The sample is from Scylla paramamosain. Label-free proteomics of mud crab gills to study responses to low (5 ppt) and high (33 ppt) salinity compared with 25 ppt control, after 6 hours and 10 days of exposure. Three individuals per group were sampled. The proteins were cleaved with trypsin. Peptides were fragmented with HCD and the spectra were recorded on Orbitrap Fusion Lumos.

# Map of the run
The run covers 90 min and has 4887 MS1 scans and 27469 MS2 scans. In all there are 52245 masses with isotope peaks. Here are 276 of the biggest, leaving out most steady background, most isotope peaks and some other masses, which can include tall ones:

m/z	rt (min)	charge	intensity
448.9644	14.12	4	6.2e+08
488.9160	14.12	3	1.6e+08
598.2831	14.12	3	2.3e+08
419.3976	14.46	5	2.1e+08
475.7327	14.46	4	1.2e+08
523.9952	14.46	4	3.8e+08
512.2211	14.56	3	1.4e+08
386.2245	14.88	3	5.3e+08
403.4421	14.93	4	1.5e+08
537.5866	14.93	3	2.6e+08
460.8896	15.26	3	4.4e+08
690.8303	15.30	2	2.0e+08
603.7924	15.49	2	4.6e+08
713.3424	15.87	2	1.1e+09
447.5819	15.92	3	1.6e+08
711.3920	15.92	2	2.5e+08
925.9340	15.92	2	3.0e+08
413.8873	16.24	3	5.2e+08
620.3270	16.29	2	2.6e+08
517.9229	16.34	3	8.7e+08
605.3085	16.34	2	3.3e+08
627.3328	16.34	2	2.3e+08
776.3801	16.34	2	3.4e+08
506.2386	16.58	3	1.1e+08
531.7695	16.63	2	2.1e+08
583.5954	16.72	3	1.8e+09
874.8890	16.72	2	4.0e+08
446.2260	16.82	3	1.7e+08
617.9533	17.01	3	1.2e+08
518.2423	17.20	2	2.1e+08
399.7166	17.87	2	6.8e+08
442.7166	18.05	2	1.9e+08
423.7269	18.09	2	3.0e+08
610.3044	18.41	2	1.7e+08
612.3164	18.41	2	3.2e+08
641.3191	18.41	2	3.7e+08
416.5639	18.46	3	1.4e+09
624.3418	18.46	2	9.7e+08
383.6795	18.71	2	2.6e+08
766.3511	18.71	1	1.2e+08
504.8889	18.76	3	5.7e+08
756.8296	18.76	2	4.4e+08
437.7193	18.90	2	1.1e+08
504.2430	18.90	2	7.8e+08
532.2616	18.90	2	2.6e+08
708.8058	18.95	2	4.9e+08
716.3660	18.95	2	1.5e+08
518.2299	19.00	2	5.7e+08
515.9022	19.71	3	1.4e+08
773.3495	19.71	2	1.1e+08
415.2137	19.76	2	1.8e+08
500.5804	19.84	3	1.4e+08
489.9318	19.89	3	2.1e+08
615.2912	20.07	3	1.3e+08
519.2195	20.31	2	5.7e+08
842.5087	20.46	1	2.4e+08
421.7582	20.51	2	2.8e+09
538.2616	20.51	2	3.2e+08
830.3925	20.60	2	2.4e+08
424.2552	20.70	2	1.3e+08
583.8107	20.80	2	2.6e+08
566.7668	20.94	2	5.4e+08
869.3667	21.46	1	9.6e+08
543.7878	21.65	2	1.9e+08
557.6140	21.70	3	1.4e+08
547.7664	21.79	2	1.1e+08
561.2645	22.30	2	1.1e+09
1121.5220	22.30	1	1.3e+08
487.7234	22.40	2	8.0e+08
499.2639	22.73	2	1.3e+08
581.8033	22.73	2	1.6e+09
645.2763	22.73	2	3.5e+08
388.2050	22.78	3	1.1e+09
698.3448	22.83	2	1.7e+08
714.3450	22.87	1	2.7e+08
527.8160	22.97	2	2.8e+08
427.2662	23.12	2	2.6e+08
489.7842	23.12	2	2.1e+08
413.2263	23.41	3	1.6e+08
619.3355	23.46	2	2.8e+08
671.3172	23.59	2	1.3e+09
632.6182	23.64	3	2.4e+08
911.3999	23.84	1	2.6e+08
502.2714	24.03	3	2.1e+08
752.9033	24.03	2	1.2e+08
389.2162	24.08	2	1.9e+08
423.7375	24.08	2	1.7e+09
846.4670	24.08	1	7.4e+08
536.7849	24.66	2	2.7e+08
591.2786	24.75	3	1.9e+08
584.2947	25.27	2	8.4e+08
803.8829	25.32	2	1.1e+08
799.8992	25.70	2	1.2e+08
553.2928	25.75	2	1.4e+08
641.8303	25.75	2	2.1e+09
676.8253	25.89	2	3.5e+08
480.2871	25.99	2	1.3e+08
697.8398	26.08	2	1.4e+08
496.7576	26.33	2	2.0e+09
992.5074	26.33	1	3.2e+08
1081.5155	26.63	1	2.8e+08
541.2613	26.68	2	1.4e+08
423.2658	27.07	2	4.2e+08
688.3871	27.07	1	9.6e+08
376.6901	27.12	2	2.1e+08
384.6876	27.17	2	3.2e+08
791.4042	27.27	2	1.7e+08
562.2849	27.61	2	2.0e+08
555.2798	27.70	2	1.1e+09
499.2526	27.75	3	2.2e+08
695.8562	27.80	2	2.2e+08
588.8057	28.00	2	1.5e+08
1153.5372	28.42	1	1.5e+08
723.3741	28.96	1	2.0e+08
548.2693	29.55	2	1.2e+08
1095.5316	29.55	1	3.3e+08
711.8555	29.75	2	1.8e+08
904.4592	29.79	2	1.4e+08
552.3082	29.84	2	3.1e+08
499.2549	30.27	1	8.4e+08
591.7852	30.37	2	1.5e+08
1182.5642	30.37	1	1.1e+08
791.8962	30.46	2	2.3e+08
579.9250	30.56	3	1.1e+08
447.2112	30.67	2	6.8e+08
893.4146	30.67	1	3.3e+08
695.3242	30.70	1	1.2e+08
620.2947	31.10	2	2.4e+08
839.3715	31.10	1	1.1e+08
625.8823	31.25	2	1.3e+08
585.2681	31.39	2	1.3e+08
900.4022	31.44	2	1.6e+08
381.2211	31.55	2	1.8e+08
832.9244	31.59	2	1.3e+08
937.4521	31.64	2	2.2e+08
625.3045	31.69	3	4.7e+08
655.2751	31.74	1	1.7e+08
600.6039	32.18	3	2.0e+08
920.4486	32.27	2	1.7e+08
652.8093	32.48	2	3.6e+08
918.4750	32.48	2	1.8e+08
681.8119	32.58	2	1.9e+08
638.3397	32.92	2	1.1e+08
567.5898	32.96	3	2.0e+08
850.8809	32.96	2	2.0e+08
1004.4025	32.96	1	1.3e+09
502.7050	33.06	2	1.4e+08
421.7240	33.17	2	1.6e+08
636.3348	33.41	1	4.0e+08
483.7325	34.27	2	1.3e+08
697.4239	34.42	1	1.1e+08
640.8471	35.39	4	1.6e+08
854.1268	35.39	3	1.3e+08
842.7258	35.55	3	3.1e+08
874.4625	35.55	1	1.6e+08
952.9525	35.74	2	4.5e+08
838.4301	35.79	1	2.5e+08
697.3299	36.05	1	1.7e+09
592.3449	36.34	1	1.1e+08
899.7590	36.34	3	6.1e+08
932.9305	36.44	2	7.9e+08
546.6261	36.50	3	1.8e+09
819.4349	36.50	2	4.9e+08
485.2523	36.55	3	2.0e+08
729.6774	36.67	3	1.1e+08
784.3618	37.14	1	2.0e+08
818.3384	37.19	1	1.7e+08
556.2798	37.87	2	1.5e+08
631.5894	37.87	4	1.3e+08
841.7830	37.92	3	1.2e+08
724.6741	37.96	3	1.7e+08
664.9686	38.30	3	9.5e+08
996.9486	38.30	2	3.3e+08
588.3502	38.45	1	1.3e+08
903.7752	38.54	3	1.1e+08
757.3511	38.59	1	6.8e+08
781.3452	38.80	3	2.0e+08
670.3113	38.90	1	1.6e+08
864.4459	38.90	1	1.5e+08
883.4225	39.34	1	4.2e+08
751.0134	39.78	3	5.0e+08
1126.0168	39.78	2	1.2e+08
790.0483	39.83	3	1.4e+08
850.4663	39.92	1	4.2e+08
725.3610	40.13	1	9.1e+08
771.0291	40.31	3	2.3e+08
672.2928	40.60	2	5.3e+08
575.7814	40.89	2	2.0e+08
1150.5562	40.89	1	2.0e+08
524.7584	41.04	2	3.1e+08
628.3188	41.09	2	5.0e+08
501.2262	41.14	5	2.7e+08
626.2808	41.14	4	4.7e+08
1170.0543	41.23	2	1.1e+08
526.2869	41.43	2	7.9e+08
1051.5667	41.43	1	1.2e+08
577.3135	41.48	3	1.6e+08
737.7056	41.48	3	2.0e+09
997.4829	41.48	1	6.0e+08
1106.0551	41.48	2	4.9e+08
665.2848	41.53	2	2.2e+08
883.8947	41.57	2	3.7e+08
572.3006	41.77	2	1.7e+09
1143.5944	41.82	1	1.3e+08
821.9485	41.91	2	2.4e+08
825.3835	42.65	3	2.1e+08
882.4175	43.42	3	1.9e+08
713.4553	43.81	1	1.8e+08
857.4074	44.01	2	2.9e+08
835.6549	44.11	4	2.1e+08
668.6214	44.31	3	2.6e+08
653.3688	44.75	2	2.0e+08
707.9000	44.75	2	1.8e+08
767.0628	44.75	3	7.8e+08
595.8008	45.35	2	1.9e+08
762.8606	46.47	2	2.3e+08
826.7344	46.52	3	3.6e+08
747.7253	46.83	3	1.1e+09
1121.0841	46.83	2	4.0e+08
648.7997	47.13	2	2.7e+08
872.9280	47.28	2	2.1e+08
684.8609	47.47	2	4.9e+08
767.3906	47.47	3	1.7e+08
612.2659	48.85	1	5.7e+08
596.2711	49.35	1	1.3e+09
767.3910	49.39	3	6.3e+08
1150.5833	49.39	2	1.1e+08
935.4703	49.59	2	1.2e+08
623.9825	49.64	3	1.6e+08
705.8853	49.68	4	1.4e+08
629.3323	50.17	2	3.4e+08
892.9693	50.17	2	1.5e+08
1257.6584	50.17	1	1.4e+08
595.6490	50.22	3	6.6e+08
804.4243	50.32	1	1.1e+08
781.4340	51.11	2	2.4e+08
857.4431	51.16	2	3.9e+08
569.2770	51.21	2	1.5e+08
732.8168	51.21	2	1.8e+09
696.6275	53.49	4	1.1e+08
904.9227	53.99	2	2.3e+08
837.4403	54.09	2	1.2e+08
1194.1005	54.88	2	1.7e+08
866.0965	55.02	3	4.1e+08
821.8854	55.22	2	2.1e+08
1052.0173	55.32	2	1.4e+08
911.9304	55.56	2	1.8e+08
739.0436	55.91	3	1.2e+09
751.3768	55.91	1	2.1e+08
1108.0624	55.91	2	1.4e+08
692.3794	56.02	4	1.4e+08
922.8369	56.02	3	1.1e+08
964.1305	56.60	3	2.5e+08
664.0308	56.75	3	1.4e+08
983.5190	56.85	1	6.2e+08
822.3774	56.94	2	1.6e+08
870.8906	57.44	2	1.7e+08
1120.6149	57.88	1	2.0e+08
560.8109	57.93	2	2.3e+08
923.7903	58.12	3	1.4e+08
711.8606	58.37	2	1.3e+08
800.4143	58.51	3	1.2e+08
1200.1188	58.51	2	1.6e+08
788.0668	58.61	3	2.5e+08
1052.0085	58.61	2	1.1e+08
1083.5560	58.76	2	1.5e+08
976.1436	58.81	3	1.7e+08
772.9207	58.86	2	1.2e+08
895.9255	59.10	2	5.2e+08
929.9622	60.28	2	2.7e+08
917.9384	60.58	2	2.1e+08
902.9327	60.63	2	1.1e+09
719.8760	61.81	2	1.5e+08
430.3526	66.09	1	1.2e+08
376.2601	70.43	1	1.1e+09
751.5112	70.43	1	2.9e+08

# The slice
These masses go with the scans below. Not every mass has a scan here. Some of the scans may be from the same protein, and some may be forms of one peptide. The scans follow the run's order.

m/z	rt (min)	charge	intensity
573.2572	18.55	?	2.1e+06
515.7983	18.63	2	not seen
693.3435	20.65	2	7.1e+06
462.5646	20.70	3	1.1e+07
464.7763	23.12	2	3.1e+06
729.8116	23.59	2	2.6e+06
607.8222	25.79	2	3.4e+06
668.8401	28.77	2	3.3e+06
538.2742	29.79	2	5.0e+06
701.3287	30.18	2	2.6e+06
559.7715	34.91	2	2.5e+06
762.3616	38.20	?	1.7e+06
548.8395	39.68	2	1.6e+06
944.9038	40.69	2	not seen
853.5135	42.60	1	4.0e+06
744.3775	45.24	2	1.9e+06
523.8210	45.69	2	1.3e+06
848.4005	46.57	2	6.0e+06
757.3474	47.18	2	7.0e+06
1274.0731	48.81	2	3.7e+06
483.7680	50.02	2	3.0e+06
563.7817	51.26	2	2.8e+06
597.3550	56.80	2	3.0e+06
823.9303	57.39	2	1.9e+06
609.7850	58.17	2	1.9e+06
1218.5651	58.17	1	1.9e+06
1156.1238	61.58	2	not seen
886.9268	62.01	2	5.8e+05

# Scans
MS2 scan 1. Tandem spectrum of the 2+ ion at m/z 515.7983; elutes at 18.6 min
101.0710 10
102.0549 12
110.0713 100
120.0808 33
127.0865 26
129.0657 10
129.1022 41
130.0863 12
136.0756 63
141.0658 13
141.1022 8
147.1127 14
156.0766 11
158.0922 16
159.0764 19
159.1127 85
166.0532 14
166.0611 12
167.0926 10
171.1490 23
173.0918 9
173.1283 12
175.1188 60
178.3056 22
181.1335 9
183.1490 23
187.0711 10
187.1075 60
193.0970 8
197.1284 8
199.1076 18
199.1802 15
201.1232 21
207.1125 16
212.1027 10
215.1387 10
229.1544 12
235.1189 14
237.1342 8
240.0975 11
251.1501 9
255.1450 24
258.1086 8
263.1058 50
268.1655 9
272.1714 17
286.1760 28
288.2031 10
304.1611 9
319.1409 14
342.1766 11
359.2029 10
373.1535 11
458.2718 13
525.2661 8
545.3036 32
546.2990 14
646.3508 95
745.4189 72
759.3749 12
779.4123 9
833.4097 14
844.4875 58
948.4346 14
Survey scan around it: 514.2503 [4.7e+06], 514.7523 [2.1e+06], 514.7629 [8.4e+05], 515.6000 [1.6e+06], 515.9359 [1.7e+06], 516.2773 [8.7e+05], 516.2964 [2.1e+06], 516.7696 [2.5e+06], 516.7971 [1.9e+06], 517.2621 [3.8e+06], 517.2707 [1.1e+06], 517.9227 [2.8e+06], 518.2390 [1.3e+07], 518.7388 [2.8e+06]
Assignment: SVVVTSVSPR
Posterior probability: 99%
Protein: Peptidase S1 domain-containing protein (O3P69_011371, A0AAW0T5B5)
Assignments:
646.3508,y6
159.1127,a2
745.4189,y7
187.1075,b2
175.1188,y1
844.4875,y8
545.3036,y5
286.1760,b3
255.1450,y2-NH3
201.1232,int VT
272.1714,y2
158.0922,y1-NH3
458.2718,y4
173.1283,int VT-CO
342.1766,y3-NH3
359.2029,y3
268.1655,b3-H2O

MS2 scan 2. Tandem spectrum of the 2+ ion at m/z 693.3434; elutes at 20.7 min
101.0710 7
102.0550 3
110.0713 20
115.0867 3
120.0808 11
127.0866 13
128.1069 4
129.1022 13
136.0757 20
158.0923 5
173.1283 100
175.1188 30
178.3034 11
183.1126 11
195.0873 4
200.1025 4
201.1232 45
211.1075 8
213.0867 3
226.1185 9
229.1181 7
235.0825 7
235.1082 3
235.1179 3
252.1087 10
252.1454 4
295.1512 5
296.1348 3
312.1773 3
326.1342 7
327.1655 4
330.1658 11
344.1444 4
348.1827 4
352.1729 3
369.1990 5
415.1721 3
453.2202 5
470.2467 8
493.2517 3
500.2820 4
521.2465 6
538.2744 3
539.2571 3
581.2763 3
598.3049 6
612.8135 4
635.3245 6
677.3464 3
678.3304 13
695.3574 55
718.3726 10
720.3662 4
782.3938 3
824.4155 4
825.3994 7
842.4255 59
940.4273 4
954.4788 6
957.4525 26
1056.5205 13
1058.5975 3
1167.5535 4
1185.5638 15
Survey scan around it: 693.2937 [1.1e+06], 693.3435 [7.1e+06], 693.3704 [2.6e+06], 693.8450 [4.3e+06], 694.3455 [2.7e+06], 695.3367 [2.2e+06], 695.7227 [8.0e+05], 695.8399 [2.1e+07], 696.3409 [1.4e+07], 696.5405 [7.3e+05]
Assignment: TVEVDFPQTGHR
Posterior probability: 99%
Protein: Nidogen (O3P69_001683, A0AAW0V3S5)
Assignments:
173.1283,a2
842.4255,y7
695.3574,y6
201.1232,b2
175.1188,y1
957.4525,y8
110.0713,imm(H)
1185.5638,y10
1056.5205,y9
678.3304,y6-NH3
183.1126,b2-H2O
120.0808,imm(F)
330.1658,b3
226.1185,int PQ
470.2467,y4
211.1075,int VE-H2O
101.0710,imm(Q)
326.1342,int EVD-H2O
229.1181,int VE
825.3994,y7-NH3
521.2465,int PQTGH
598.3049,y5
369.1990,y3
453.2202,y4-NH3
158.0923,y1-NH3
295.1512,y2-NH3
824.4155,y7-H2O
195.0873,int GH
348.1827,y6(2+)
940.4273,y8-NH3
344.1444,int EVD
1167.5535,y10-H2O
327.1655,int PQT
102.0550,imm(E)
312.1773,y2
581.2763,y5-NH3
352.1729,y3-NH3
296.1348,int TGH
677.3464,y6-H2O

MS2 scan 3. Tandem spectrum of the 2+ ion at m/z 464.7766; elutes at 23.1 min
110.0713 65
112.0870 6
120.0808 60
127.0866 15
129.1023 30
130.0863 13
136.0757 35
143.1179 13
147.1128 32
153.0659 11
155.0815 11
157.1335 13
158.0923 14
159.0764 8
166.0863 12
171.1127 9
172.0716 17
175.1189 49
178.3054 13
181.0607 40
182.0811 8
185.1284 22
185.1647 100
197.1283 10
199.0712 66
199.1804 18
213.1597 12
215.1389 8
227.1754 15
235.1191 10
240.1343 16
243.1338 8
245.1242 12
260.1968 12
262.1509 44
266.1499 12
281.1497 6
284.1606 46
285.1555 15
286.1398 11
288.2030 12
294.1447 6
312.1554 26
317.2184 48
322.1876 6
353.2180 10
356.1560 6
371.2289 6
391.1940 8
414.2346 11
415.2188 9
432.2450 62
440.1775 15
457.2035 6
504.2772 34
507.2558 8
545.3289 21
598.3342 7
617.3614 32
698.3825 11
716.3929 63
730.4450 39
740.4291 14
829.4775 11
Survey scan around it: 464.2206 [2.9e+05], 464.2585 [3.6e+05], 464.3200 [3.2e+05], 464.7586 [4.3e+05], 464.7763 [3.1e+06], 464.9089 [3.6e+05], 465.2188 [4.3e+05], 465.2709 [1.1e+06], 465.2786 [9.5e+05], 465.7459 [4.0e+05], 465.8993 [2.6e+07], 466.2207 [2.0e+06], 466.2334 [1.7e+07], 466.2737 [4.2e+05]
Assignment: VIGNLN[Deamidated]GIK
Posterior probability: 99%
Protein: Nidogen (O3P69_001683, A0AAW0V3S5)
Assignments:
185.1647,a2
716.3929,y7
432.2450,y4
317.2184,y3
147.1128,y1
129.1023,y1-H2O
545.3289,y5
285.1555,int IGN
130.0863,y1-NH3
213.1597,b2
260.1968,y2
414.2346,y4-H2O
829.4775,y8
286.1398,int LN[Deamidated]G
415.2188,y4-NH3

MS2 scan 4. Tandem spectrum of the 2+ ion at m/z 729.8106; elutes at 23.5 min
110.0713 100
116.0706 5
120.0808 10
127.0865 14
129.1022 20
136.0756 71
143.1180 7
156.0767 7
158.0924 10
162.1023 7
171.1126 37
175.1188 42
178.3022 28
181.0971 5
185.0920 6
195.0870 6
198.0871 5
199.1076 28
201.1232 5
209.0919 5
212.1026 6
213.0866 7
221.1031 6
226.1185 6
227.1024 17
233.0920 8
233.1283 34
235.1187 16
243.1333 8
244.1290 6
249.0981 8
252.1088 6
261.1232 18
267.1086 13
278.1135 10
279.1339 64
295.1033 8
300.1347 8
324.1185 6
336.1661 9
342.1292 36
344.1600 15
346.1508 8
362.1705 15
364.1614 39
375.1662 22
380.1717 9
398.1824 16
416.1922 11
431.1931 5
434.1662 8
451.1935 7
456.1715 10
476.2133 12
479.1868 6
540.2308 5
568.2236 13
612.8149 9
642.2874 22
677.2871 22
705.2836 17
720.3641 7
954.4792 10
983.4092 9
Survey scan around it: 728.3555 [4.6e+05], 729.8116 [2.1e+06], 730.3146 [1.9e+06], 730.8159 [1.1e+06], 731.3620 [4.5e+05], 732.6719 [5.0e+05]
Assignment: TPYNPEDPEHPY
Posterior probability: 99%
Protein: Nidogen (O3P69_001683, A0AAW0V3S5)
Assignments:
110.0713,imm(H)
136.0756,imm(Y)
279.1339,y2
364.1614,int PEH
171.1126,a2
342.1292,int PED
199.1076,b2
375.1662,int PYN
642.2874,y5
261.1232,y2-H2O
705.2836,int PEDPEH
398.1824,y3-H2O
344.1600,b3-H2O
362.1705,b3
568.2236,int PEDPE
476.2133,b4
416.1922,y3
456.1715,int NPED
983.4092,y8
346.1508,int PEH-H2O
479.1868,int DPEH
324.1185,int PED-H2O
181.0971,b2-H2O

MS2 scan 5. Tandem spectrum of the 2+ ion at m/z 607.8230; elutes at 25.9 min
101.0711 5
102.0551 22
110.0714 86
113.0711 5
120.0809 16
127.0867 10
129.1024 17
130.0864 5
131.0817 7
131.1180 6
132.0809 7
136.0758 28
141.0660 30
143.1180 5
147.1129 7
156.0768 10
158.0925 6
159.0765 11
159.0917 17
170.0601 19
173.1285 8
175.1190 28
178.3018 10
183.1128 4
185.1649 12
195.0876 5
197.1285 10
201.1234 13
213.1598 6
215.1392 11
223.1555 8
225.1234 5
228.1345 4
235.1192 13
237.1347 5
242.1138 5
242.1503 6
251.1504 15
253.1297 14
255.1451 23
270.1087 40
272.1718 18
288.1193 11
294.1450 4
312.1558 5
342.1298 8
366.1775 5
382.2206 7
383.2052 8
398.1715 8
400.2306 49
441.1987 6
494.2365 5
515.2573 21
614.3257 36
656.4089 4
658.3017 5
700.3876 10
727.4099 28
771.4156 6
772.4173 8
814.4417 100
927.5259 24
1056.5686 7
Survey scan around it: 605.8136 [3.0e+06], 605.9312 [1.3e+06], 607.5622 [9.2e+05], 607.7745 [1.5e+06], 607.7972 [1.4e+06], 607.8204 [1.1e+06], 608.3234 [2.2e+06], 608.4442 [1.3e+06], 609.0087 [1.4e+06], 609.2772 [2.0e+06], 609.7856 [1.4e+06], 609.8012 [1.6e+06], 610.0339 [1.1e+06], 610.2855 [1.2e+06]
Assignment: GTEISLVDQPR
Posterior probability: 99%
Protein: Nidogen (O3P69_001683, A0AAW0V3S5)
Assignments:
814.4417,y7
400.2306,y3
270.1087,b3-H2O
614.3257,y5
141.0660,b2-H2O
175.1190,y1
727.4099,y6
927.5259,y8
255.1451,y2-NH3
102.0551,imm(E)
515.2573,y4
272.1718,y2
201.1234,int IS
185.1649,int LV-CO
159.0765,b2
288.1193,b3
700.3876,b7
173.1285,int IS-CO
383.2052,y3-NH3
1056.5686,y9
131.0817,a2
382.2206,y3-H2O
158.0925,y1-NH3
213.1598,int LV
101.0711,imm(Q)
183.1128,int IS-H2O

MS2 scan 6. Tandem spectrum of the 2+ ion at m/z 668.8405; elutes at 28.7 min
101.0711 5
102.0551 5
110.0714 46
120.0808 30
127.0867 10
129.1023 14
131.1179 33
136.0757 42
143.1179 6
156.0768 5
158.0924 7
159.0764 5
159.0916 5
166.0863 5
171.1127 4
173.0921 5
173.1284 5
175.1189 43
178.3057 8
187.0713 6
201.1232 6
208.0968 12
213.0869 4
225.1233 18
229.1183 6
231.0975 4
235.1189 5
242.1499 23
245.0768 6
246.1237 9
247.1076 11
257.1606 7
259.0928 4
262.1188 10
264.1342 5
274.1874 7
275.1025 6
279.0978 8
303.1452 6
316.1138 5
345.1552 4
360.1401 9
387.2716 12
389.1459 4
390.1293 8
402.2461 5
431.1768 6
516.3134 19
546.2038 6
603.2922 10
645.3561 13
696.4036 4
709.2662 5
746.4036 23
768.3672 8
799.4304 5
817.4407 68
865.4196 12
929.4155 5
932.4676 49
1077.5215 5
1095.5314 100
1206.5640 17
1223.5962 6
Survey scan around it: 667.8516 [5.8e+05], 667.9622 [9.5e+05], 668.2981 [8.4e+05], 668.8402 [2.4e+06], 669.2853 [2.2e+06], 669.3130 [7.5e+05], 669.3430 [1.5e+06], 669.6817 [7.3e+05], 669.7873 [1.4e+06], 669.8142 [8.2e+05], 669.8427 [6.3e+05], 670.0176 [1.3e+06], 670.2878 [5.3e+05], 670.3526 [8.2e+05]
Assignment: IQYDATEEIVR
Posterior probability: 99%
Protein: Nidogen (O3P69_001683, A0AAW0V3S5)
Assignments:
1095.5314,y9
817.4407,y7
932.4676,y8
175.1189,y1
136.0757,imm(Y)
746.4036,y6
242.1499,b2
516.3134,y4
225.1233,b2-NH3
1206.5640,y10-NH3
645.3561,y5
387.2716,y3
603.2922,y10-H2O(2+)
360.1401,int TEE
279.0978,int YD
257.1606,y2-NH3
274.1874,y2
158.0924,y1-NH3
431.1768,int ATEE
187.0713,int DA
1223.5962,y10
1077.5215,y9-H2O
159.0764,int DA-CO
173.0921,int AT
101.0711,imm(Q)
102.0551,imm(E)
799.4304,y7-H2O
231.0975,int TE
259.0928,int EE
213.0869,int TE-H2O

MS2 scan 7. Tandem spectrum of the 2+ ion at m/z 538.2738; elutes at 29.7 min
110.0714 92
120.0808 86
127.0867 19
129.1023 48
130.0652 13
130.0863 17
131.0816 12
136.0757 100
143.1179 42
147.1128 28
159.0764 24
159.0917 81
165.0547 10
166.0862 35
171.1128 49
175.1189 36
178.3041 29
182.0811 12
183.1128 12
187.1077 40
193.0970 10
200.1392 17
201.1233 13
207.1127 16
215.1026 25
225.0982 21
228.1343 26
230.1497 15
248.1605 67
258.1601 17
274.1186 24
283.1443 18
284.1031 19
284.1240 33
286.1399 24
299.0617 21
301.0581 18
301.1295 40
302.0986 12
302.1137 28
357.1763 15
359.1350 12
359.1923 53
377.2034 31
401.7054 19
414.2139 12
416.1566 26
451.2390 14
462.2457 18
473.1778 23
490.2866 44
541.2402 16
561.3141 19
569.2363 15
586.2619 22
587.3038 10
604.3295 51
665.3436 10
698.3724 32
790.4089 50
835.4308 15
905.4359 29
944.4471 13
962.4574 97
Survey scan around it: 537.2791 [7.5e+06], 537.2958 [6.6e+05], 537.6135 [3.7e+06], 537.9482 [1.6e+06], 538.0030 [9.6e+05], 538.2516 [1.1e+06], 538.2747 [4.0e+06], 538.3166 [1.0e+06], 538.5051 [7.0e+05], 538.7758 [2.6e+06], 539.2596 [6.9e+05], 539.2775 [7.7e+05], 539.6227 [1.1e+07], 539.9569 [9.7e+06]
Assignment: LGDWNLETK
Posterior probability: 99%
Protein: Peptidase S1 domain-containing protein (O3P69_011371, A0AAW0T5B5)
Assignments:
962.4574,y8
159.0917,imm(W)
248.1605,y2
359.1923,y3-H2O
604.3295,y5
790.4089,y6
171.1128,b2
129.1023,y1-H2O
490.2866,y4
143.1179,a2
377.2034,y3
905.4359,y7
147.1128,y1
416.1566,int DWN
286.1399,b3
473.1778,int GDWN
586.2619,b5
130.0863,y1-NH3
230.1497,y2-H2O
357.1763,int NLE
569.2363,b5-NH3
944.4471,y8-H2O
359.1350,int GDW
414.2139,int WNL
587.3038,y5-NH3

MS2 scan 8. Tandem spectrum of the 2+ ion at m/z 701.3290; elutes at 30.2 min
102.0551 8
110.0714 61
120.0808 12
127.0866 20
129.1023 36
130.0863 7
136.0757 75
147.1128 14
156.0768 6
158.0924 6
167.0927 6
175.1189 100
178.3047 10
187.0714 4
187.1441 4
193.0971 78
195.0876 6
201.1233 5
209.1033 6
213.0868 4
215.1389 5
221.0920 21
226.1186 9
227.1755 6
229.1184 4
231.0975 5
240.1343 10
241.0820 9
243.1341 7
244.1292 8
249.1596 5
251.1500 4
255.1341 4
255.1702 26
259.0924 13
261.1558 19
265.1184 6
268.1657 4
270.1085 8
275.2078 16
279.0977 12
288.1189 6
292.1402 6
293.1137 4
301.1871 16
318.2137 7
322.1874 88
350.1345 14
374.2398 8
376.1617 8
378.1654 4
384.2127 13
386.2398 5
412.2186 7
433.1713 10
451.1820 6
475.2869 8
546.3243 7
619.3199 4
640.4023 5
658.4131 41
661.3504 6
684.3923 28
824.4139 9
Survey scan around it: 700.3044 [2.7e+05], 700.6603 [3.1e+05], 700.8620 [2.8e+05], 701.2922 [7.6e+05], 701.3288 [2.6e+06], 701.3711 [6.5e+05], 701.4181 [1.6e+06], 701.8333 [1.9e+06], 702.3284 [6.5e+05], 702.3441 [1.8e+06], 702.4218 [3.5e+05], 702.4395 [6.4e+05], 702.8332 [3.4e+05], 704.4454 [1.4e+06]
Assignment: GYEEVYDATLNK
Posterior probability: 99%
Protein: Nidogen (O3P69_001683, A0AAW0V3S5)
Assignments:
193.0971,a2
136.0757,imm(Y)
129.1023,y1-H2O
221.0920,b2
261.1558,y2
350.1345,b3
147.1128,y1
824.4139,y7
244.1292,y2-NH3
102.0551,imm(E)
475.2869,y4
270.1085,int DAT-H2O
374.2398,y3
546.3243,y5
130.0863,y1-NH3
451.1820,int YDAT
288.1189,int DAT
661.3504,y6
378.1654,int VYD

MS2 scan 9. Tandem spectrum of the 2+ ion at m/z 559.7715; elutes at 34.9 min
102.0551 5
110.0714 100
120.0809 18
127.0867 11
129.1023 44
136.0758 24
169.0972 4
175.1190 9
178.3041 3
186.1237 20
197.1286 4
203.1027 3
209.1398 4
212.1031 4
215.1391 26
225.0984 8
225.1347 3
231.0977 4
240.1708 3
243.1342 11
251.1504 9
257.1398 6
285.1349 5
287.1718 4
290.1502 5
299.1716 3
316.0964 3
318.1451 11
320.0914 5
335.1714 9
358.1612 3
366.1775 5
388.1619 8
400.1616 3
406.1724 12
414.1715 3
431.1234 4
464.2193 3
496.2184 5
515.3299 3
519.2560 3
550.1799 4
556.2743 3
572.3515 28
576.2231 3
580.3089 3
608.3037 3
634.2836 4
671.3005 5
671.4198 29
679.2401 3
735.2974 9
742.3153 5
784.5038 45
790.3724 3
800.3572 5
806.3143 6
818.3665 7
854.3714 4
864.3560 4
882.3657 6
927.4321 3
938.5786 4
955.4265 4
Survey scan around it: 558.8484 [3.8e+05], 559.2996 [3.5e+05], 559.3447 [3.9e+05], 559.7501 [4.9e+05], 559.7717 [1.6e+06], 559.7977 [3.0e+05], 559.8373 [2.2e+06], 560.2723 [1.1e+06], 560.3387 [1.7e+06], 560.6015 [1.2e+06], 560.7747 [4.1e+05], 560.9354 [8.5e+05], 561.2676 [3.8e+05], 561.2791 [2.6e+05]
Assignment: LEELDLHSY
Posterior probability: 55%
Protein: Nidogen (O3P69_001683, A0AAW0V3S5), if the peptide is right
Assignments:
110.0714,imm(H)
215.1391,a2
136.0758,imm(Y)
406.1724,y3
243.1342,b2
388.1619,y3-H2O
366.1775,int DLH
102.0551,imm(E)
634.2836,y5
358.1612,int ELD
519.2560,y4

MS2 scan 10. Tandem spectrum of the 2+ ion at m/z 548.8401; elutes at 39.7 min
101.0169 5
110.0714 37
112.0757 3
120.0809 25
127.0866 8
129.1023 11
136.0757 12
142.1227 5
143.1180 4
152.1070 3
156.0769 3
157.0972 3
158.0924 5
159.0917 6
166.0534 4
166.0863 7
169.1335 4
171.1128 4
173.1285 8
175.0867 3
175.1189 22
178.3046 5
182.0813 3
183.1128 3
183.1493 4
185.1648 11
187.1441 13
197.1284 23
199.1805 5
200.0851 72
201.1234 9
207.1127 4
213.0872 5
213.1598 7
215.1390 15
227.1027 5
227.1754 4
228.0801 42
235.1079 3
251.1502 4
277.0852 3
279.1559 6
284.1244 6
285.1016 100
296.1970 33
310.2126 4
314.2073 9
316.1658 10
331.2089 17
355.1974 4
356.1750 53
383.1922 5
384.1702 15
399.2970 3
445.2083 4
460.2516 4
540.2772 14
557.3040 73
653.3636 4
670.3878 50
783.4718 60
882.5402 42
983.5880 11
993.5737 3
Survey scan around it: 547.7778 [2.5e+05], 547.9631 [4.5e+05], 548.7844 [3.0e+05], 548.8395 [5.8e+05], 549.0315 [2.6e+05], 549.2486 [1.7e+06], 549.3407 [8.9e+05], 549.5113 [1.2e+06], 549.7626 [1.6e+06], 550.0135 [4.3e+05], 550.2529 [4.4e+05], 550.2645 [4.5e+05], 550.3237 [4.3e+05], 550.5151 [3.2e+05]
Assignment: LTVILPEGVR
Posterior probability: 99%
Protein: Dolichyl-diphosphooligosaccharide--protein glycosyltransferase subunit 1 (O3P69_016431, A0AAW0TE59)
Assignments:
557.3040,y5
783.4718,y7
670.3878,y6
882.5402,y8
296.1970,b3-H2O
197.1284,b2-H2O
175.1189,y1
331.2089,y3
215.1390,b2
540.2772,y5-NH3
187.1441,a2
129.1023,int GV-CO
185.1648,int VI-CO
983.5880,y9
201.1234,int TV
314.2073,b3
173.1285,int TV-CO
213.1598,int VI
279.1559,y5(2+)
284.1244,int PEG
158.0924,y1-NH3
199.1805,int IL-CO
383.1922,int PEGV
227.1027,int PE
227.1754,int IL
653.3636,y6-NH3
460.2516,y4
183.1128,int TV-H2O
157.0972,int GV

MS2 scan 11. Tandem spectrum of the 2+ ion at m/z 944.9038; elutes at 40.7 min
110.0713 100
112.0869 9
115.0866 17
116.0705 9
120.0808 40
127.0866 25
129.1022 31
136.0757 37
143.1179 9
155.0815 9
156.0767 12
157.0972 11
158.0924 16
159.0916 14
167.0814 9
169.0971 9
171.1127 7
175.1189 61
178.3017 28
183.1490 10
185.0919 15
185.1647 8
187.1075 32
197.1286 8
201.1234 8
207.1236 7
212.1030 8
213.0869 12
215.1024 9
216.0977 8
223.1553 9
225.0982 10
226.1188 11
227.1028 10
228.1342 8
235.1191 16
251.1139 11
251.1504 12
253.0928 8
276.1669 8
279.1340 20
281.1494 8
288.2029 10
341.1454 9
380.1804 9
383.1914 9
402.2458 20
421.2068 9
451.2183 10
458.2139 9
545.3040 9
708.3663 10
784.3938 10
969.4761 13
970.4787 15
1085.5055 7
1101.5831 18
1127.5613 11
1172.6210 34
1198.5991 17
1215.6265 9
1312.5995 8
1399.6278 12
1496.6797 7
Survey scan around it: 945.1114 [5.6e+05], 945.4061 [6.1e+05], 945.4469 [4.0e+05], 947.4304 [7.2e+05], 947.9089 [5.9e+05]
Assignment: DVDPSGSM[Oxidation]DNFYEQLR
Posterior probability: 90%
Protein: Transgelin (O3P69_015485, A0AAW0T5X2)
Assignments:
175.1189,y1
120.0808,imm(F)
136.0757,imm(Y)
187.1075,a2
158.0924,y1-NH3
970.4787,y7+i
969.4761,y7
288.2029,y2
708.3663,y5
215.1024,b2
545.3040,y4
112.0869,imm(R-NH3)

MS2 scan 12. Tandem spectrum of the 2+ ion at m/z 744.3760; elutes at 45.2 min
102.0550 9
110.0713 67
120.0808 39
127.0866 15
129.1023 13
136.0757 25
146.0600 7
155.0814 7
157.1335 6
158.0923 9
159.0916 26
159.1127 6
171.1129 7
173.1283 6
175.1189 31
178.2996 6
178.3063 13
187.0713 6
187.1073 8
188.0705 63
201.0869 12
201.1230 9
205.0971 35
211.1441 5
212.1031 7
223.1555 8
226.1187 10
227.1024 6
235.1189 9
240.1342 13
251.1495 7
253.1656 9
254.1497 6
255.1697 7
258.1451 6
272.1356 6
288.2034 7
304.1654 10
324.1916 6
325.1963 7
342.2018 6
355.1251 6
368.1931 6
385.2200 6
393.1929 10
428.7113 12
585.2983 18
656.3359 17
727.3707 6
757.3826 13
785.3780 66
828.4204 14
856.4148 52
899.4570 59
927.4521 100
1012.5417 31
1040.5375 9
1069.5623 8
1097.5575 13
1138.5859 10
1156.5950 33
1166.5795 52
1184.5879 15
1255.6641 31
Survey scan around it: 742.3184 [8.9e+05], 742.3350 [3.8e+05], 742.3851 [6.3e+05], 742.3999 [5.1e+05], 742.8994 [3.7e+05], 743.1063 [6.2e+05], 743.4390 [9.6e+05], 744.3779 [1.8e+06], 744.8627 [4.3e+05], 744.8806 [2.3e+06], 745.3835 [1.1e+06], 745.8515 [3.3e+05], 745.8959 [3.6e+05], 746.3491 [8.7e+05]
Assignment: LRDAEAEAALGSVW
Posterior probability: 99%
Protein: H(+)-transporting two-sector ATPase (O3P69_014476, A0AAW0TBR7)
Assignments:
927.4521,b9
785.3780,b7
899.4570,a9
1166.5795,b12-H2O
856.4148,b8
205.0971,y1
1156.5950,a12
1012.5417,a10
159.0916,imm(W)
585.2983,b5
656.3359,b6
1184.5879,b12
828.4204,a8
240.1342,int LGS-H2O
757.3826,a7
1097.5575,b11
428.7113,b8(2+)
304.1654,y2
393.1929,b7(2+)
102.0550,imm(E)
1040.5375,b10
253.1656,b2-NH3
1069.5623,a11
258.1451,int LGS
385.2200,b3
368.1931,b3-NH3

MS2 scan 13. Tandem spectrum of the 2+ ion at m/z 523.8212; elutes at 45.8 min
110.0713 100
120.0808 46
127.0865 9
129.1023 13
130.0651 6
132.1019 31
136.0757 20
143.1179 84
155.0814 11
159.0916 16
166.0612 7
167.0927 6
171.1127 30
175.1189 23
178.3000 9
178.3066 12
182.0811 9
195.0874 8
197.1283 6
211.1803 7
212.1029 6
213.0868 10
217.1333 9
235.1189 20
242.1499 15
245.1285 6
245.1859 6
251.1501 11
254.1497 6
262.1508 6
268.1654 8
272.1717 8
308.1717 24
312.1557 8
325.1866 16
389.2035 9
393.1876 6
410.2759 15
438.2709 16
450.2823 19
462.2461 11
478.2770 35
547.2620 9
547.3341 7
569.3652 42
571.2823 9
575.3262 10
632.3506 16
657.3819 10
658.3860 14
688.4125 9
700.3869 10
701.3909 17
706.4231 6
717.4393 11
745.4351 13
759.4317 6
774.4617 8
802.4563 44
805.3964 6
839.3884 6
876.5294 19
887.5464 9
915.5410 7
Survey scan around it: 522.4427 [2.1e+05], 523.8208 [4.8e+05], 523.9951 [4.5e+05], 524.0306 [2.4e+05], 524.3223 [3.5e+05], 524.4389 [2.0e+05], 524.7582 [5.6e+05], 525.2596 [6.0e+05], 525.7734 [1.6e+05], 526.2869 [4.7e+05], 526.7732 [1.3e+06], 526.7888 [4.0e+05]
Assignment: GIAVHPGLGLL
Posterior probability: 99%
Protein: Nidogen (O3P69_001683, A0AAW0V3S5)
Assignments:
110.0713,imm(H)
143.1179,a2
802.4563,b9
569.3652,y6
478.2770,b5
132.1019,y1
171.1127,b2
308.1717,int AVH
235.1189,int HP
450.2823,a5
876.5294,y9
632.3506,b7
325.1866,int PGLG
438.2709,int PGLGL
242.1499,b3
745.4351,b8
155.0814,int PG
717.4393,a8
575.3262,b6
127.0865,int PG-CO
887.5464,a10
774.4617,a9
268.1654,int PGL
915.5410,b10
547.3341,a6
706.4231,y7
245.1859,y2

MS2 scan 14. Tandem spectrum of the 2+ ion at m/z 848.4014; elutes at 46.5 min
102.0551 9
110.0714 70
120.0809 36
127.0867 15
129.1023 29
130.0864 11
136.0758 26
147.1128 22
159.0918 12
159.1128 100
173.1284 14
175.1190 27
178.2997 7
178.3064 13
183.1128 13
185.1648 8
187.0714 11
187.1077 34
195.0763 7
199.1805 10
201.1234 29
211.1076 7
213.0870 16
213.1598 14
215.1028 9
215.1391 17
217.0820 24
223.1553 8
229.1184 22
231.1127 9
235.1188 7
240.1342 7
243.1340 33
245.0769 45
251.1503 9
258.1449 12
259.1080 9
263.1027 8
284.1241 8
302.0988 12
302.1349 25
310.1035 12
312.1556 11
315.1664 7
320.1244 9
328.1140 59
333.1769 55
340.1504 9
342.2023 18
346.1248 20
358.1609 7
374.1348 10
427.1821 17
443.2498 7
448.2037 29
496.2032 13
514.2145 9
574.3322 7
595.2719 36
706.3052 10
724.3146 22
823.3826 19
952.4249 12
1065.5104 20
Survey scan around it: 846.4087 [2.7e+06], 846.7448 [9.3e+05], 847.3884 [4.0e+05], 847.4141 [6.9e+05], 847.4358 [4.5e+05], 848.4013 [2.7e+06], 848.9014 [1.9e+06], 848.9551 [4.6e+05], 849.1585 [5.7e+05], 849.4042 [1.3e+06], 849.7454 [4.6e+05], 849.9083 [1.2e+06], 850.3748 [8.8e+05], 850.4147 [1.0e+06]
Assignment: SVDETVLEVEFDGEK
Posterior probability: 99%
Protein: H(+)-transporting two-sector ATPase (O3P69_014476, A0AAW0TBR7)
Assignments:
159.1128,a2
328.1140,int DET-H2O
333.1769,y3
595.2719,y5
120.0809,imm(F)
187.1077,b2
448.2037,y4
129.1023,y1-H2O
302.1349,b3
724.3146,y6
147.1128,y1
1065.5104,y9
346.1248,int DET
823.3826,y7
342.2023,int VLE
952.4249,y8
302.0988,int DGE
258.1449,y2-H2O
130.0864,y1-NH3
706.3052,y6-H2O
514.2145,b5-H2O
320.1244,int FDG
102.0551,imm(E)
340.1504,int EVE-H2O
284.1241,b3-H2O
315.1664,y3-H2O
358.1609,int EVE
443.2498,int ETVL

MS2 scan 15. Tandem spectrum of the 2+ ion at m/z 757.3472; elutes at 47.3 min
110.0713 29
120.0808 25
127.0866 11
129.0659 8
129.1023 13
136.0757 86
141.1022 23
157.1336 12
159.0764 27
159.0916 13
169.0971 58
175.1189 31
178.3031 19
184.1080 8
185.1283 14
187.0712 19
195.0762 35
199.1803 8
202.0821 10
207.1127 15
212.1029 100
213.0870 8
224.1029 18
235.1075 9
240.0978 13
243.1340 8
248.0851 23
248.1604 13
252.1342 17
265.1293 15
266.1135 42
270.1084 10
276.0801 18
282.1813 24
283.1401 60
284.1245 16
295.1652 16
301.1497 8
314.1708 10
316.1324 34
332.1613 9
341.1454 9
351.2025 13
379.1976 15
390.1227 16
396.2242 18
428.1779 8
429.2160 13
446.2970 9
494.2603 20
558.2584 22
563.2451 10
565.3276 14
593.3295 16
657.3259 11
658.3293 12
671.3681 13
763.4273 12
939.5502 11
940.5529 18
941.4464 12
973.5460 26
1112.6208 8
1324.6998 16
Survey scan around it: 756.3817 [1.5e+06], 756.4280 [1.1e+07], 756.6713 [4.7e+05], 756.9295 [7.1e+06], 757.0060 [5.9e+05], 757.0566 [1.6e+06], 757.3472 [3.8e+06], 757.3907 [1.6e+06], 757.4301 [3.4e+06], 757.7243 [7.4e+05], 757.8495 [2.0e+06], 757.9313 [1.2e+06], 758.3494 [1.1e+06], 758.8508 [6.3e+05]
Assignment: LAEM[Oxidation]PADSGYPAYL
Posterior probability: 30%
Alternative assignments: LAEMP[Oxidation]ADSGYPAYL (5%)
The doubt is over which residue is modified.
Protein: H(+)-transporting two-sector ATPase (O3P69_014476, A0AAW0TBR7), if the peptide is right
Assignments for the leading candidate:
136.0757,imm(Y)
558.2584,b5
494.2603,b5-CH4SO
295.1652,y2
185.1283,b2
157.1336,a2
314.1708,b3

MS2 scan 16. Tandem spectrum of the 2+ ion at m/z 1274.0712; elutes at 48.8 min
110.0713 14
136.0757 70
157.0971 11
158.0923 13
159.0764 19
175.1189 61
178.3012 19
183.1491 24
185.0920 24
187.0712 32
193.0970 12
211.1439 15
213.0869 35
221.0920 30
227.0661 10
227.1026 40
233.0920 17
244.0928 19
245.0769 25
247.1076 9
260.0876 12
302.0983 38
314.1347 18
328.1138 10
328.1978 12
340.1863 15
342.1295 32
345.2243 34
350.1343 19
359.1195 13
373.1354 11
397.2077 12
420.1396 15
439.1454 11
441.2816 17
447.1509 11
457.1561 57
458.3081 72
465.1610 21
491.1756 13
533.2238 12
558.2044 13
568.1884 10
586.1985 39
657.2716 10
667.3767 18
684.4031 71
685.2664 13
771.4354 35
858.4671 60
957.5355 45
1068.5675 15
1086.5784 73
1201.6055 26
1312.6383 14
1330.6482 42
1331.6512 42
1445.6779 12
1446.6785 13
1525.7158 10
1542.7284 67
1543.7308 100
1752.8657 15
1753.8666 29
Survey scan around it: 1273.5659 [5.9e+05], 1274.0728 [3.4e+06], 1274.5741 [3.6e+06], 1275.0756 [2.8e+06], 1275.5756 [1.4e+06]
Assignment: YGEDAGDSPLPDEDEVSSPEIGLR
Posterior probability: 99%
Protein: Nidogen (O3P69_001683, A0AAW0V3S5)
Assignments:
1543.7308,y14+i
1086.5784,y10
458.3081,y4
684.4031,y6
136.0757,imm(Y)
1542.7284,y14
175.1189,y1
858.4671,y8
457.1561,int PDED
957.5355,y9
1331.6512,y12+i
1330.6482,y12
227.1026,int PE
586.1985,int PDEDE
302.0983,int GED
771.4354,y7
213.0869,int PD
345.2243,y3
342.1295,int PDE
187.0712,int GE
221.0920,b2
1753.8666,y16+i
1201.6055,y11
245.0769,int ED
185.0920,int SP
183.1491,int PL-CO
465.1610,b4
350.1343,b3
159.0764,int GE-CO
244.0928,int DAG
314.1347,int SPE
667.3767,y6-NH3
441.2816,y4-NH3
1752.8657,y16
211.1439,int PL
340.1863,int PEI
1068.5675,y10-H2O
1312.6383,y12-H2O
359.1195,int DAGD
158.0923,y1-NH3
1446.6785,y13+i
685.2664,int PDEDEV
328.1978,y3-NH3
260.0876,int GDS
1445.6779,y13
397.2077,int PEIG
193.0970,a2
373.1354,int GEDA
447.1509,b4-H2O
157.0971,int SP-CO
227.0661,int ED-H2O

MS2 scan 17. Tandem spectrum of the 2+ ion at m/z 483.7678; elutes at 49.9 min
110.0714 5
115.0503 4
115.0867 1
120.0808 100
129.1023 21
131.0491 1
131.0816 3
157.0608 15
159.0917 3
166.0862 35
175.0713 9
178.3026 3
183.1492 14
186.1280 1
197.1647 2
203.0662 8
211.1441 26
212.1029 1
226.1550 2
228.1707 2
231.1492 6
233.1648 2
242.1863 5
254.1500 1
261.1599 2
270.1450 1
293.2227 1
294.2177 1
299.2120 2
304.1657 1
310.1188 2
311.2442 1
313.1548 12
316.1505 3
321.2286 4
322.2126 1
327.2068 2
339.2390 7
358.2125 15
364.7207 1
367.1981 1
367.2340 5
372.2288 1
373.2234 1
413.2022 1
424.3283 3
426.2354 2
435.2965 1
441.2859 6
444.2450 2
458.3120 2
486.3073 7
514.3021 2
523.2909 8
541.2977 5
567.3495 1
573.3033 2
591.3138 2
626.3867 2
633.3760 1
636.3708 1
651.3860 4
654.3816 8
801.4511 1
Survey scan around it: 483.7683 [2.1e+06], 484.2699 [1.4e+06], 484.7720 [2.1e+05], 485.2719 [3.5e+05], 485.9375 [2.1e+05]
Assignment: SDLKPLFF
Posterior probability: 99%
Protein: Peptidase S1 domain-containing protein (O3P69_011371, A0AAW0T5B5)
Assignments:
120.0808,imm(F)
166.0862,y1
211.1441,int PL
358.2125,int PLF
183.1492,int PL-CO
313.1548,y2
175.0713,a2
203.0662,b2
654.3816,b6
523.2909,y4
486.3073,int KPLF
339.2390,int LKP
541.2977,b5
242.1863,int LK
651.3860,y5
316.1505,b3
626.3867,a6
426.2354,y3
444.2450,b4
261.1599,int LF
233.1648,int LF-CO
226.1550,int KP
636.3708,b6-H2O
801.4511,b7

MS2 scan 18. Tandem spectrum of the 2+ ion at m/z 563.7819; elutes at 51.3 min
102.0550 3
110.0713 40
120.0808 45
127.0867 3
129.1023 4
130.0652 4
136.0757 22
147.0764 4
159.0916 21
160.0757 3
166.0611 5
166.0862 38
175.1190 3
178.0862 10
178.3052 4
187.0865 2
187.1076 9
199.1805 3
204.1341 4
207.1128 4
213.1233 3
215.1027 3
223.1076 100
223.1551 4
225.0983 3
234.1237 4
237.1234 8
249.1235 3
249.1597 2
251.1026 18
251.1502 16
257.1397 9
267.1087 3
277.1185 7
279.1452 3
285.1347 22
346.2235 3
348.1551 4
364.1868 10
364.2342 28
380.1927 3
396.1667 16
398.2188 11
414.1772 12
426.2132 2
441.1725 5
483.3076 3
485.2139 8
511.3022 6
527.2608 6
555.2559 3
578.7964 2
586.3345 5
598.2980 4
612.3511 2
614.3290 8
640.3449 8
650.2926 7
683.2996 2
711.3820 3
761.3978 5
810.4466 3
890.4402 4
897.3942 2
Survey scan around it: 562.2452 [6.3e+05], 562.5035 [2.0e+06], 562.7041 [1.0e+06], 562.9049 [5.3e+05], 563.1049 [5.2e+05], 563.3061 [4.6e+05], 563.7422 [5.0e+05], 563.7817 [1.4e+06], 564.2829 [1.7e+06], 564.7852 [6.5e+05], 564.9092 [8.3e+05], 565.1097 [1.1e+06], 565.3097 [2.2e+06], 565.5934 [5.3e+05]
Assignment: SYIIHFEAF
Posterior probability: 99%
Protein: Nidogen (O3P69_001683, A0AAW0V3S5)
Assignments:
223.1076,a2
120.0808,imm(F)
110.0713,imm(H)
166.0862,y1
364.2342,int IIH
285.1347,int HF
136.0757,imm(Y)
251.1026,b2
396.1667,int HFE-H2O
251.1502,int IH
414.1772,int HFE
398.2188,int IHF
364.1868,b3
257.1397,int HF-CO
614.3290,b5
485.2139,int HFEA
237.1234,y2
650.2926,y5
277.1185,int FE
527.2608,int IHFE
511.3022,int IIHF
761.3978,b6
586.3345,a5
223.1551,int IH-CO
890.4402,b7
348.1551,y3-H2O
102.0550,imm(E)
249.1235,int FE-CO

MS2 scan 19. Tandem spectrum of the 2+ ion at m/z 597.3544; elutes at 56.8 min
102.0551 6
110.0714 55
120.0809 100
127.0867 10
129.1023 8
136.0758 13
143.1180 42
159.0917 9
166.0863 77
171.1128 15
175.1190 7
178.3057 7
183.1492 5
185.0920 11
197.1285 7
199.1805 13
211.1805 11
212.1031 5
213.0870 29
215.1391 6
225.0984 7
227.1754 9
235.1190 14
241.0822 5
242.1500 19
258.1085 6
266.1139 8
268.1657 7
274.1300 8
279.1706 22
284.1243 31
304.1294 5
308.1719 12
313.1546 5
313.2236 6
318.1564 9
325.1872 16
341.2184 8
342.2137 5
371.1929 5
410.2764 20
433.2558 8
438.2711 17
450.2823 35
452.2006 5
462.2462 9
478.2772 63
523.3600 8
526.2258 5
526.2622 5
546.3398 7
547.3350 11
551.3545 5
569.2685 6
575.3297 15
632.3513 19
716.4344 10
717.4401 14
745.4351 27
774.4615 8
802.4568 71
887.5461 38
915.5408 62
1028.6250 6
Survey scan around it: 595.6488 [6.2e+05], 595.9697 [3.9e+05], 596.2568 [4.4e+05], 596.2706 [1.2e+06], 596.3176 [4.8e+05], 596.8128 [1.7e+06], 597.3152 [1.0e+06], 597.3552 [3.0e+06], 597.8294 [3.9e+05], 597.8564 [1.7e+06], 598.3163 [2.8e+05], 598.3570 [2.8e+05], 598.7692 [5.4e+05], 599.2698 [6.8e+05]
Compared with scan 13, this peptide measures about 147.07 Da heavier. The peaks in common include scan 13's b2, b3, b5, b6, b7, b8, b9 and b10. Moved by the same mass: that scan's y1 to 279.1706 (y2 here), y6 to 716.4344 (y7 here).
Assignment: GIAVHPGLGLLF
Posterior probability: 99%
Protein: Nidogen (O3P69_001683, A0AAW0V3S5)
Assignments:
120.0809,imm(F)
166.0863,y1
802.4568,b9
478.2772,b5
915.5408,b10
110.0714,imm(H)
143.1180,a2
887.5461,a10
450.2823,a5
745.4351,b8
279.1706,y2
242.1500,b3
632.3513,b7
438.2711,int PGLGL
325.1872,int PGLG
575.3297,b6
171.1128,b2
717.4401,a8
235.1190,int HP
199.1805,int LL-CO
308.1719,int AVH
547.3350,a6
716.4344,y7
227.1754,int LL
774.4615,a9
341.2184,b4
268.1657,int PGL
313.2236,a4
1028.6250,b11
551.3545,int PGLGLL

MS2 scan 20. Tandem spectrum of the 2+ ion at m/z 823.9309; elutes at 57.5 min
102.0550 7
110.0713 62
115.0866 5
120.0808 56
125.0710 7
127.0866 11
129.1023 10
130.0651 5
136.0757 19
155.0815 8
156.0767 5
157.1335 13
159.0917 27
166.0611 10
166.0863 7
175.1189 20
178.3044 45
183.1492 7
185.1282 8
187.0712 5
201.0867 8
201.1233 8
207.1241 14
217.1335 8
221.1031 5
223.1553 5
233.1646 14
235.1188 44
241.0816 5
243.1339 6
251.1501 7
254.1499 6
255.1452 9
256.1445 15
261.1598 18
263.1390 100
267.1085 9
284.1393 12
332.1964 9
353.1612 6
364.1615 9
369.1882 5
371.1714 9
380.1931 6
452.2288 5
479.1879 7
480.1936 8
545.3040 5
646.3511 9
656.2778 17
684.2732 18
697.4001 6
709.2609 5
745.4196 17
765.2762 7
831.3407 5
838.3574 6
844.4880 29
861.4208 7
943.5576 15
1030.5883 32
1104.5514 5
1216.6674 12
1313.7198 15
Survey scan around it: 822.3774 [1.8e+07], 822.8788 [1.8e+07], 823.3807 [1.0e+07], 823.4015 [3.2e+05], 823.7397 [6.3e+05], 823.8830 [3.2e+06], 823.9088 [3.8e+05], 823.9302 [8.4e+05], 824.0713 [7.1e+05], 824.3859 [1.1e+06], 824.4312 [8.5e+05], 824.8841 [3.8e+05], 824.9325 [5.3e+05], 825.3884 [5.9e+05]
Compared with scan 1, this peptide measures about 616.27 Da heavier. Recurring here: that scan's y1, y5, y6, y7 and y8.
Assignment: GEFPWSVVVTSVSPR
Posterior probability: 99%
Protein: Peptidase S1 domain-containing protein (O3P69_011371, A0AAW0T5B5)
Assignments:
120.0808,imm(F)
1030.5883,y10
844.4880,y8
159.0917,imm(W)
175.1189,y1
745.4196,y7
943.5576,y9
1313.7198,y12
1216.6674,y11
646.3511,y6
255.1452,y2-NH3
371.1714,int PWS
102.0550,imm(E)
353.1612,int PWS-H2O
187.0712,b2
545.3040,y5

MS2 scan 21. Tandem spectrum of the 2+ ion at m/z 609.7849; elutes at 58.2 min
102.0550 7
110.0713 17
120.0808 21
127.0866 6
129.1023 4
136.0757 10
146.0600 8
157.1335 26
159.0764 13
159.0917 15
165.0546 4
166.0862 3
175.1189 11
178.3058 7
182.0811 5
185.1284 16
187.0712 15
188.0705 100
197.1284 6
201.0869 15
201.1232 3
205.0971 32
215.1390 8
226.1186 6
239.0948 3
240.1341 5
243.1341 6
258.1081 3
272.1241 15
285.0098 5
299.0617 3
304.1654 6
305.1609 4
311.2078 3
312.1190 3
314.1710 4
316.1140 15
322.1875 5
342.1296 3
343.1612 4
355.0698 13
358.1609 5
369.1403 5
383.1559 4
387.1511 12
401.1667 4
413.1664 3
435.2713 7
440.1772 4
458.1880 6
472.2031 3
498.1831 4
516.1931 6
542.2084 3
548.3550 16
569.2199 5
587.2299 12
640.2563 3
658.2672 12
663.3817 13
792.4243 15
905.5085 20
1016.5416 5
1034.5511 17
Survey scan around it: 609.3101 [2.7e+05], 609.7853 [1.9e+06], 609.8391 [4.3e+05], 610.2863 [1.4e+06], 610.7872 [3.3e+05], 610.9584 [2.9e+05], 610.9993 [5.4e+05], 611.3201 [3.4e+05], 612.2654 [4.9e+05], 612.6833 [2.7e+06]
Compared with scan 12, the neutral mass is about 269.18 Da lighter. Recurring here: scan 12's y1 and y2. Moved by the same mass: scan 12's b5 to 316.1140 (b3 here), b6 to 387.1511 (b4 here), b7 to 516.1931 (b5 here), b8 to 587.2299 (b6 here), b9 to 658.2672 (b7 here).
Assignment: DAEAEAALGSVW
Posterior probability: 99%
Protein: H(+)-transporting two-sector ATPase (O3P69_014476, A0AAW0TBR7)
Assignments:
205.0971,y1
159.0917,imm(W)
316.1140,b3
272.1241,int AEA
187.0712,b2
159.0764,a2
658.2672,b7
587.2299,b6
387.1511,b4
102.0550,imm(E)
304.1654,y2
516.1931,b5
369.1403,b4-H2O
569.2199,b6-H2O
343.1612,int AEAA
498.1831,b5-H2O
401.1667,int AEAE
640.2563,b7-H2O

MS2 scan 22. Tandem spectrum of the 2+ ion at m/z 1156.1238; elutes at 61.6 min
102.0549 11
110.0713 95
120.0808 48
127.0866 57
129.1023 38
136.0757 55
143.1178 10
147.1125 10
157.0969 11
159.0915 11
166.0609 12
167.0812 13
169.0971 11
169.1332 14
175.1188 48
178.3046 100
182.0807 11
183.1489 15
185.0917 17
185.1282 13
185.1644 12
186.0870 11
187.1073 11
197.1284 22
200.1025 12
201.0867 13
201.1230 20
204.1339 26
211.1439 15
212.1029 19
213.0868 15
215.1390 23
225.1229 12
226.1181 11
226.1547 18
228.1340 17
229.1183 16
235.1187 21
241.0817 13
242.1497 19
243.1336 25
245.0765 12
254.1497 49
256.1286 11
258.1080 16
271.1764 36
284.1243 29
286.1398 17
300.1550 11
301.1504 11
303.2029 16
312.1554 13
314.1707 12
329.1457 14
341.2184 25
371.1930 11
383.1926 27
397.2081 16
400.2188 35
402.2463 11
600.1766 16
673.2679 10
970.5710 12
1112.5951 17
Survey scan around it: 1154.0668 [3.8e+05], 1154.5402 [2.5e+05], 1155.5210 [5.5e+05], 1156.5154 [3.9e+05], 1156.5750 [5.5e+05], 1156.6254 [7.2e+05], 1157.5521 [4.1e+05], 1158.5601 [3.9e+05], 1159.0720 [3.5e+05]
Assignment: [Carbamyl]-VKEILQEEDDLAEIVQLVGK
Posterior probability: 15%
Alternative assignments: VK[Carbamyl]EILQEEDDLAEIVQLVGK (10%)
The doubt is over which residue is modified.
Protein: H(+)-transporting two-sector ATPase (O3P69_014476, A0AAW0TBR7), if the peptide is right
Assignments for the leading candidate:
254.1497,b2-NH3
129.1023,y1-H2O
271.1764,b2
400.2188,b3
383.1926,b3-NH3
204.1339,y2
303.2029,y3
102.0549,imm(E)
187.1073,y2-NH3
147.1125,y1

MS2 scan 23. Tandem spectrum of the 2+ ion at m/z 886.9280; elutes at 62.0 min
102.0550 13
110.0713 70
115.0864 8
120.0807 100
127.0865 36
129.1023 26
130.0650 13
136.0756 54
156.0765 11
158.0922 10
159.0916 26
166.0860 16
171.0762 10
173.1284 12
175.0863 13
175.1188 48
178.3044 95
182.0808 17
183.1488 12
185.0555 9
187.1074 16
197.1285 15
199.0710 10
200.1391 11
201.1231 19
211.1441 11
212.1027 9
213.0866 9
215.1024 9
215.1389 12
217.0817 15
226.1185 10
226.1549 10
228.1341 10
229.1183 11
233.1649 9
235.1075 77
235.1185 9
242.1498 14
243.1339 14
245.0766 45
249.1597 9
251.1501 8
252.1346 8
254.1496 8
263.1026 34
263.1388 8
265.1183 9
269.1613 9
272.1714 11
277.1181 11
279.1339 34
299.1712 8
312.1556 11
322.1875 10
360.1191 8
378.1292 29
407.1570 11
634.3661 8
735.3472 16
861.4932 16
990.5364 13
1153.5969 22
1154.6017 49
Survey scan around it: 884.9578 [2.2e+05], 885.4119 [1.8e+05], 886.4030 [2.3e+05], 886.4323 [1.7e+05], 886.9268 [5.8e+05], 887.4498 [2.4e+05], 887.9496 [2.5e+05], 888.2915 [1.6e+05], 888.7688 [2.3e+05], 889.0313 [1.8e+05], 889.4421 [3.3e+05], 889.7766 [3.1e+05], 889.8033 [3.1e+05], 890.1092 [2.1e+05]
Assignment: DFDEIYENIQLAFR
Posterior probability: 99%
Protein: H(+)-transporting two-sector ATPase (O3P69_014476, A0AAW0TBR7)
Assignments:
120.0807,imm(F)
235.1075,a2
136.0756,imm(Y)
175.1188,y1
263.1026,b2
378.1292,b3
1153.5969,y9
861.4932,y7
990.5364,y8
102.0550,imm(E)
407.1570,int YEN
322.1875,y2
158.0922,y1-NH3
634.3661,y5
360.1191,b3-H2O

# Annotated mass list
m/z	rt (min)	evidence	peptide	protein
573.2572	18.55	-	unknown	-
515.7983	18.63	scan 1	SVVVTSVSPR	Peptidase S1 domain-containing protein (A0AAW0T5B5)
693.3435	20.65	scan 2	TVEVDFPQTGHR	Nidogen (A0AAW0V3S5)
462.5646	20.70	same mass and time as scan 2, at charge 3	TVEVDFPQTGHR	Nidogen (A0AAW0V3S5)
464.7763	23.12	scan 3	VIGNLN[Deamidated]GIK	Nidogen (A0AAW0V3S5)
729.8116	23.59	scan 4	TPYNPEDPEHPY	Nidogen (A0AAW0V3S5)
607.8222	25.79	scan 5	GTEISLVDQPR	Nidogen (A0AAW0V3S5)
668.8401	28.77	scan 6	IQYDATEEIVR	Nidogen (A0AAW0V3S5)
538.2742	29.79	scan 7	LGDWNLETK	Peptidase S1 domain-containing protein (A0AAW0T5B5)
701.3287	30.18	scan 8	GYEEVYDATLNK	Nidogen (A0AAW0V3S5)
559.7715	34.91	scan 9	LEELDLHSY (uncertain)	Nidogen (A0AAW0V3S5), if the peptide is right
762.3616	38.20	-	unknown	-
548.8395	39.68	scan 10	LTVILPEGVR	Dolichyl-diphosphooligosaccharide--protein glycosyltransferase subunit 1 (A0AAW0TE59)
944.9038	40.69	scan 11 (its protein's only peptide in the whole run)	DVDPSGSM[Oxidation]DNFYEQLR	Transgelin (A0AAW0T5X2) (rests on one peptide)
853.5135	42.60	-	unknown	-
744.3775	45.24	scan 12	LRDAEAEAALGSVW	H(+)-transporting two-sector ATPase (A0AAW0TBR7)
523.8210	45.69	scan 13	GIAVHPGLGLL	Nidogen (A0AAW0V3S5)
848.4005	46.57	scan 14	SVDETVLEVEFDGEK	H(+)-transporting two-sector ATPase (A0AAW0TBR7)
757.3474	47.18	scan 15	LAEM[Oxidation]PADSGYPAYL (only a guess)	H(+)-transporting two-sector ATPase (A0AAW0TBR7), if the peptide is right
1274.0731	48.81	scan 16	YGEDAGDSPLPDEDEVSSPEIGLR	Nidogen (A0AAW0V3S5)
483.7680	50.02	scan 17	SDLKPLFF	Peptidase S1 domain-containing protein (A0AAW0T5B5)
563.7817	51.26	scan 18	SYIIHFEAF	Nidogen (A0AAW0V3S5)
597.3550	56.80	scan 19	GIAVHPGLGLLF	Nidogen (A0AAW0V3S5)
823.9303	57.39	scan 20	GEFPWSVVVTSVSPR	Peptidase S1 domain-containing protein (A0AAW0T5B5)
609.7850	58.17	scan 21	DAEAEAALGSVW	H(+)-transporting two-sector ATPase (A0AAW0TBR7)
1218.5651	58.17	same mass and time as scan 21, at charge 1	DAEAEAALGSVW	H(+)-transporting two-sector ATPase (A0AAW0TBR7)
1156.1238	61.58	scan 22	[Carbamyl]-VKEILQEEDDLAEIVQLVGK (only a guess)	H(+)-transporting two-sector ATPase (A0AAW0TBR7), if the peptide is right
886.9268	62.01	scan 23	DFDEIYENIQLAFR	H(+)-transporting two-sector ATPase (A0AAW0TBR7)

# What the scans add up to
- Scans 1, 7, 17 and 20: 4 peptides of Peptidase S1 domain-containing protein (O3P69_011371, A0AAW0T5B5). These scans cover residues 190-212 and 242-250 of its 454 residues.
- Scans 2, 3, 4, 5, 6, 8, 13, 16, 18 and 19: 10 peptides of Nidogen (O3P69_001683, A0AAW0V3S5). These scans cover residues 32-55, 322-330, 397-408, 513-523, 566-577, 663-673, 758-769, 1304-1312 and 1404-1415 of its 1592 residues. Scan 9 may belong here too.
- Scans 12, 14, 21 and 23: 4 peptides of H(+)-transporting two-sector ATPase (O3P69_014476, A0AAW0TBR7). These scans cover residues 14-27, 174-188 and 588-601 of its 605 residues. Scans 15 and 22 may belong here too.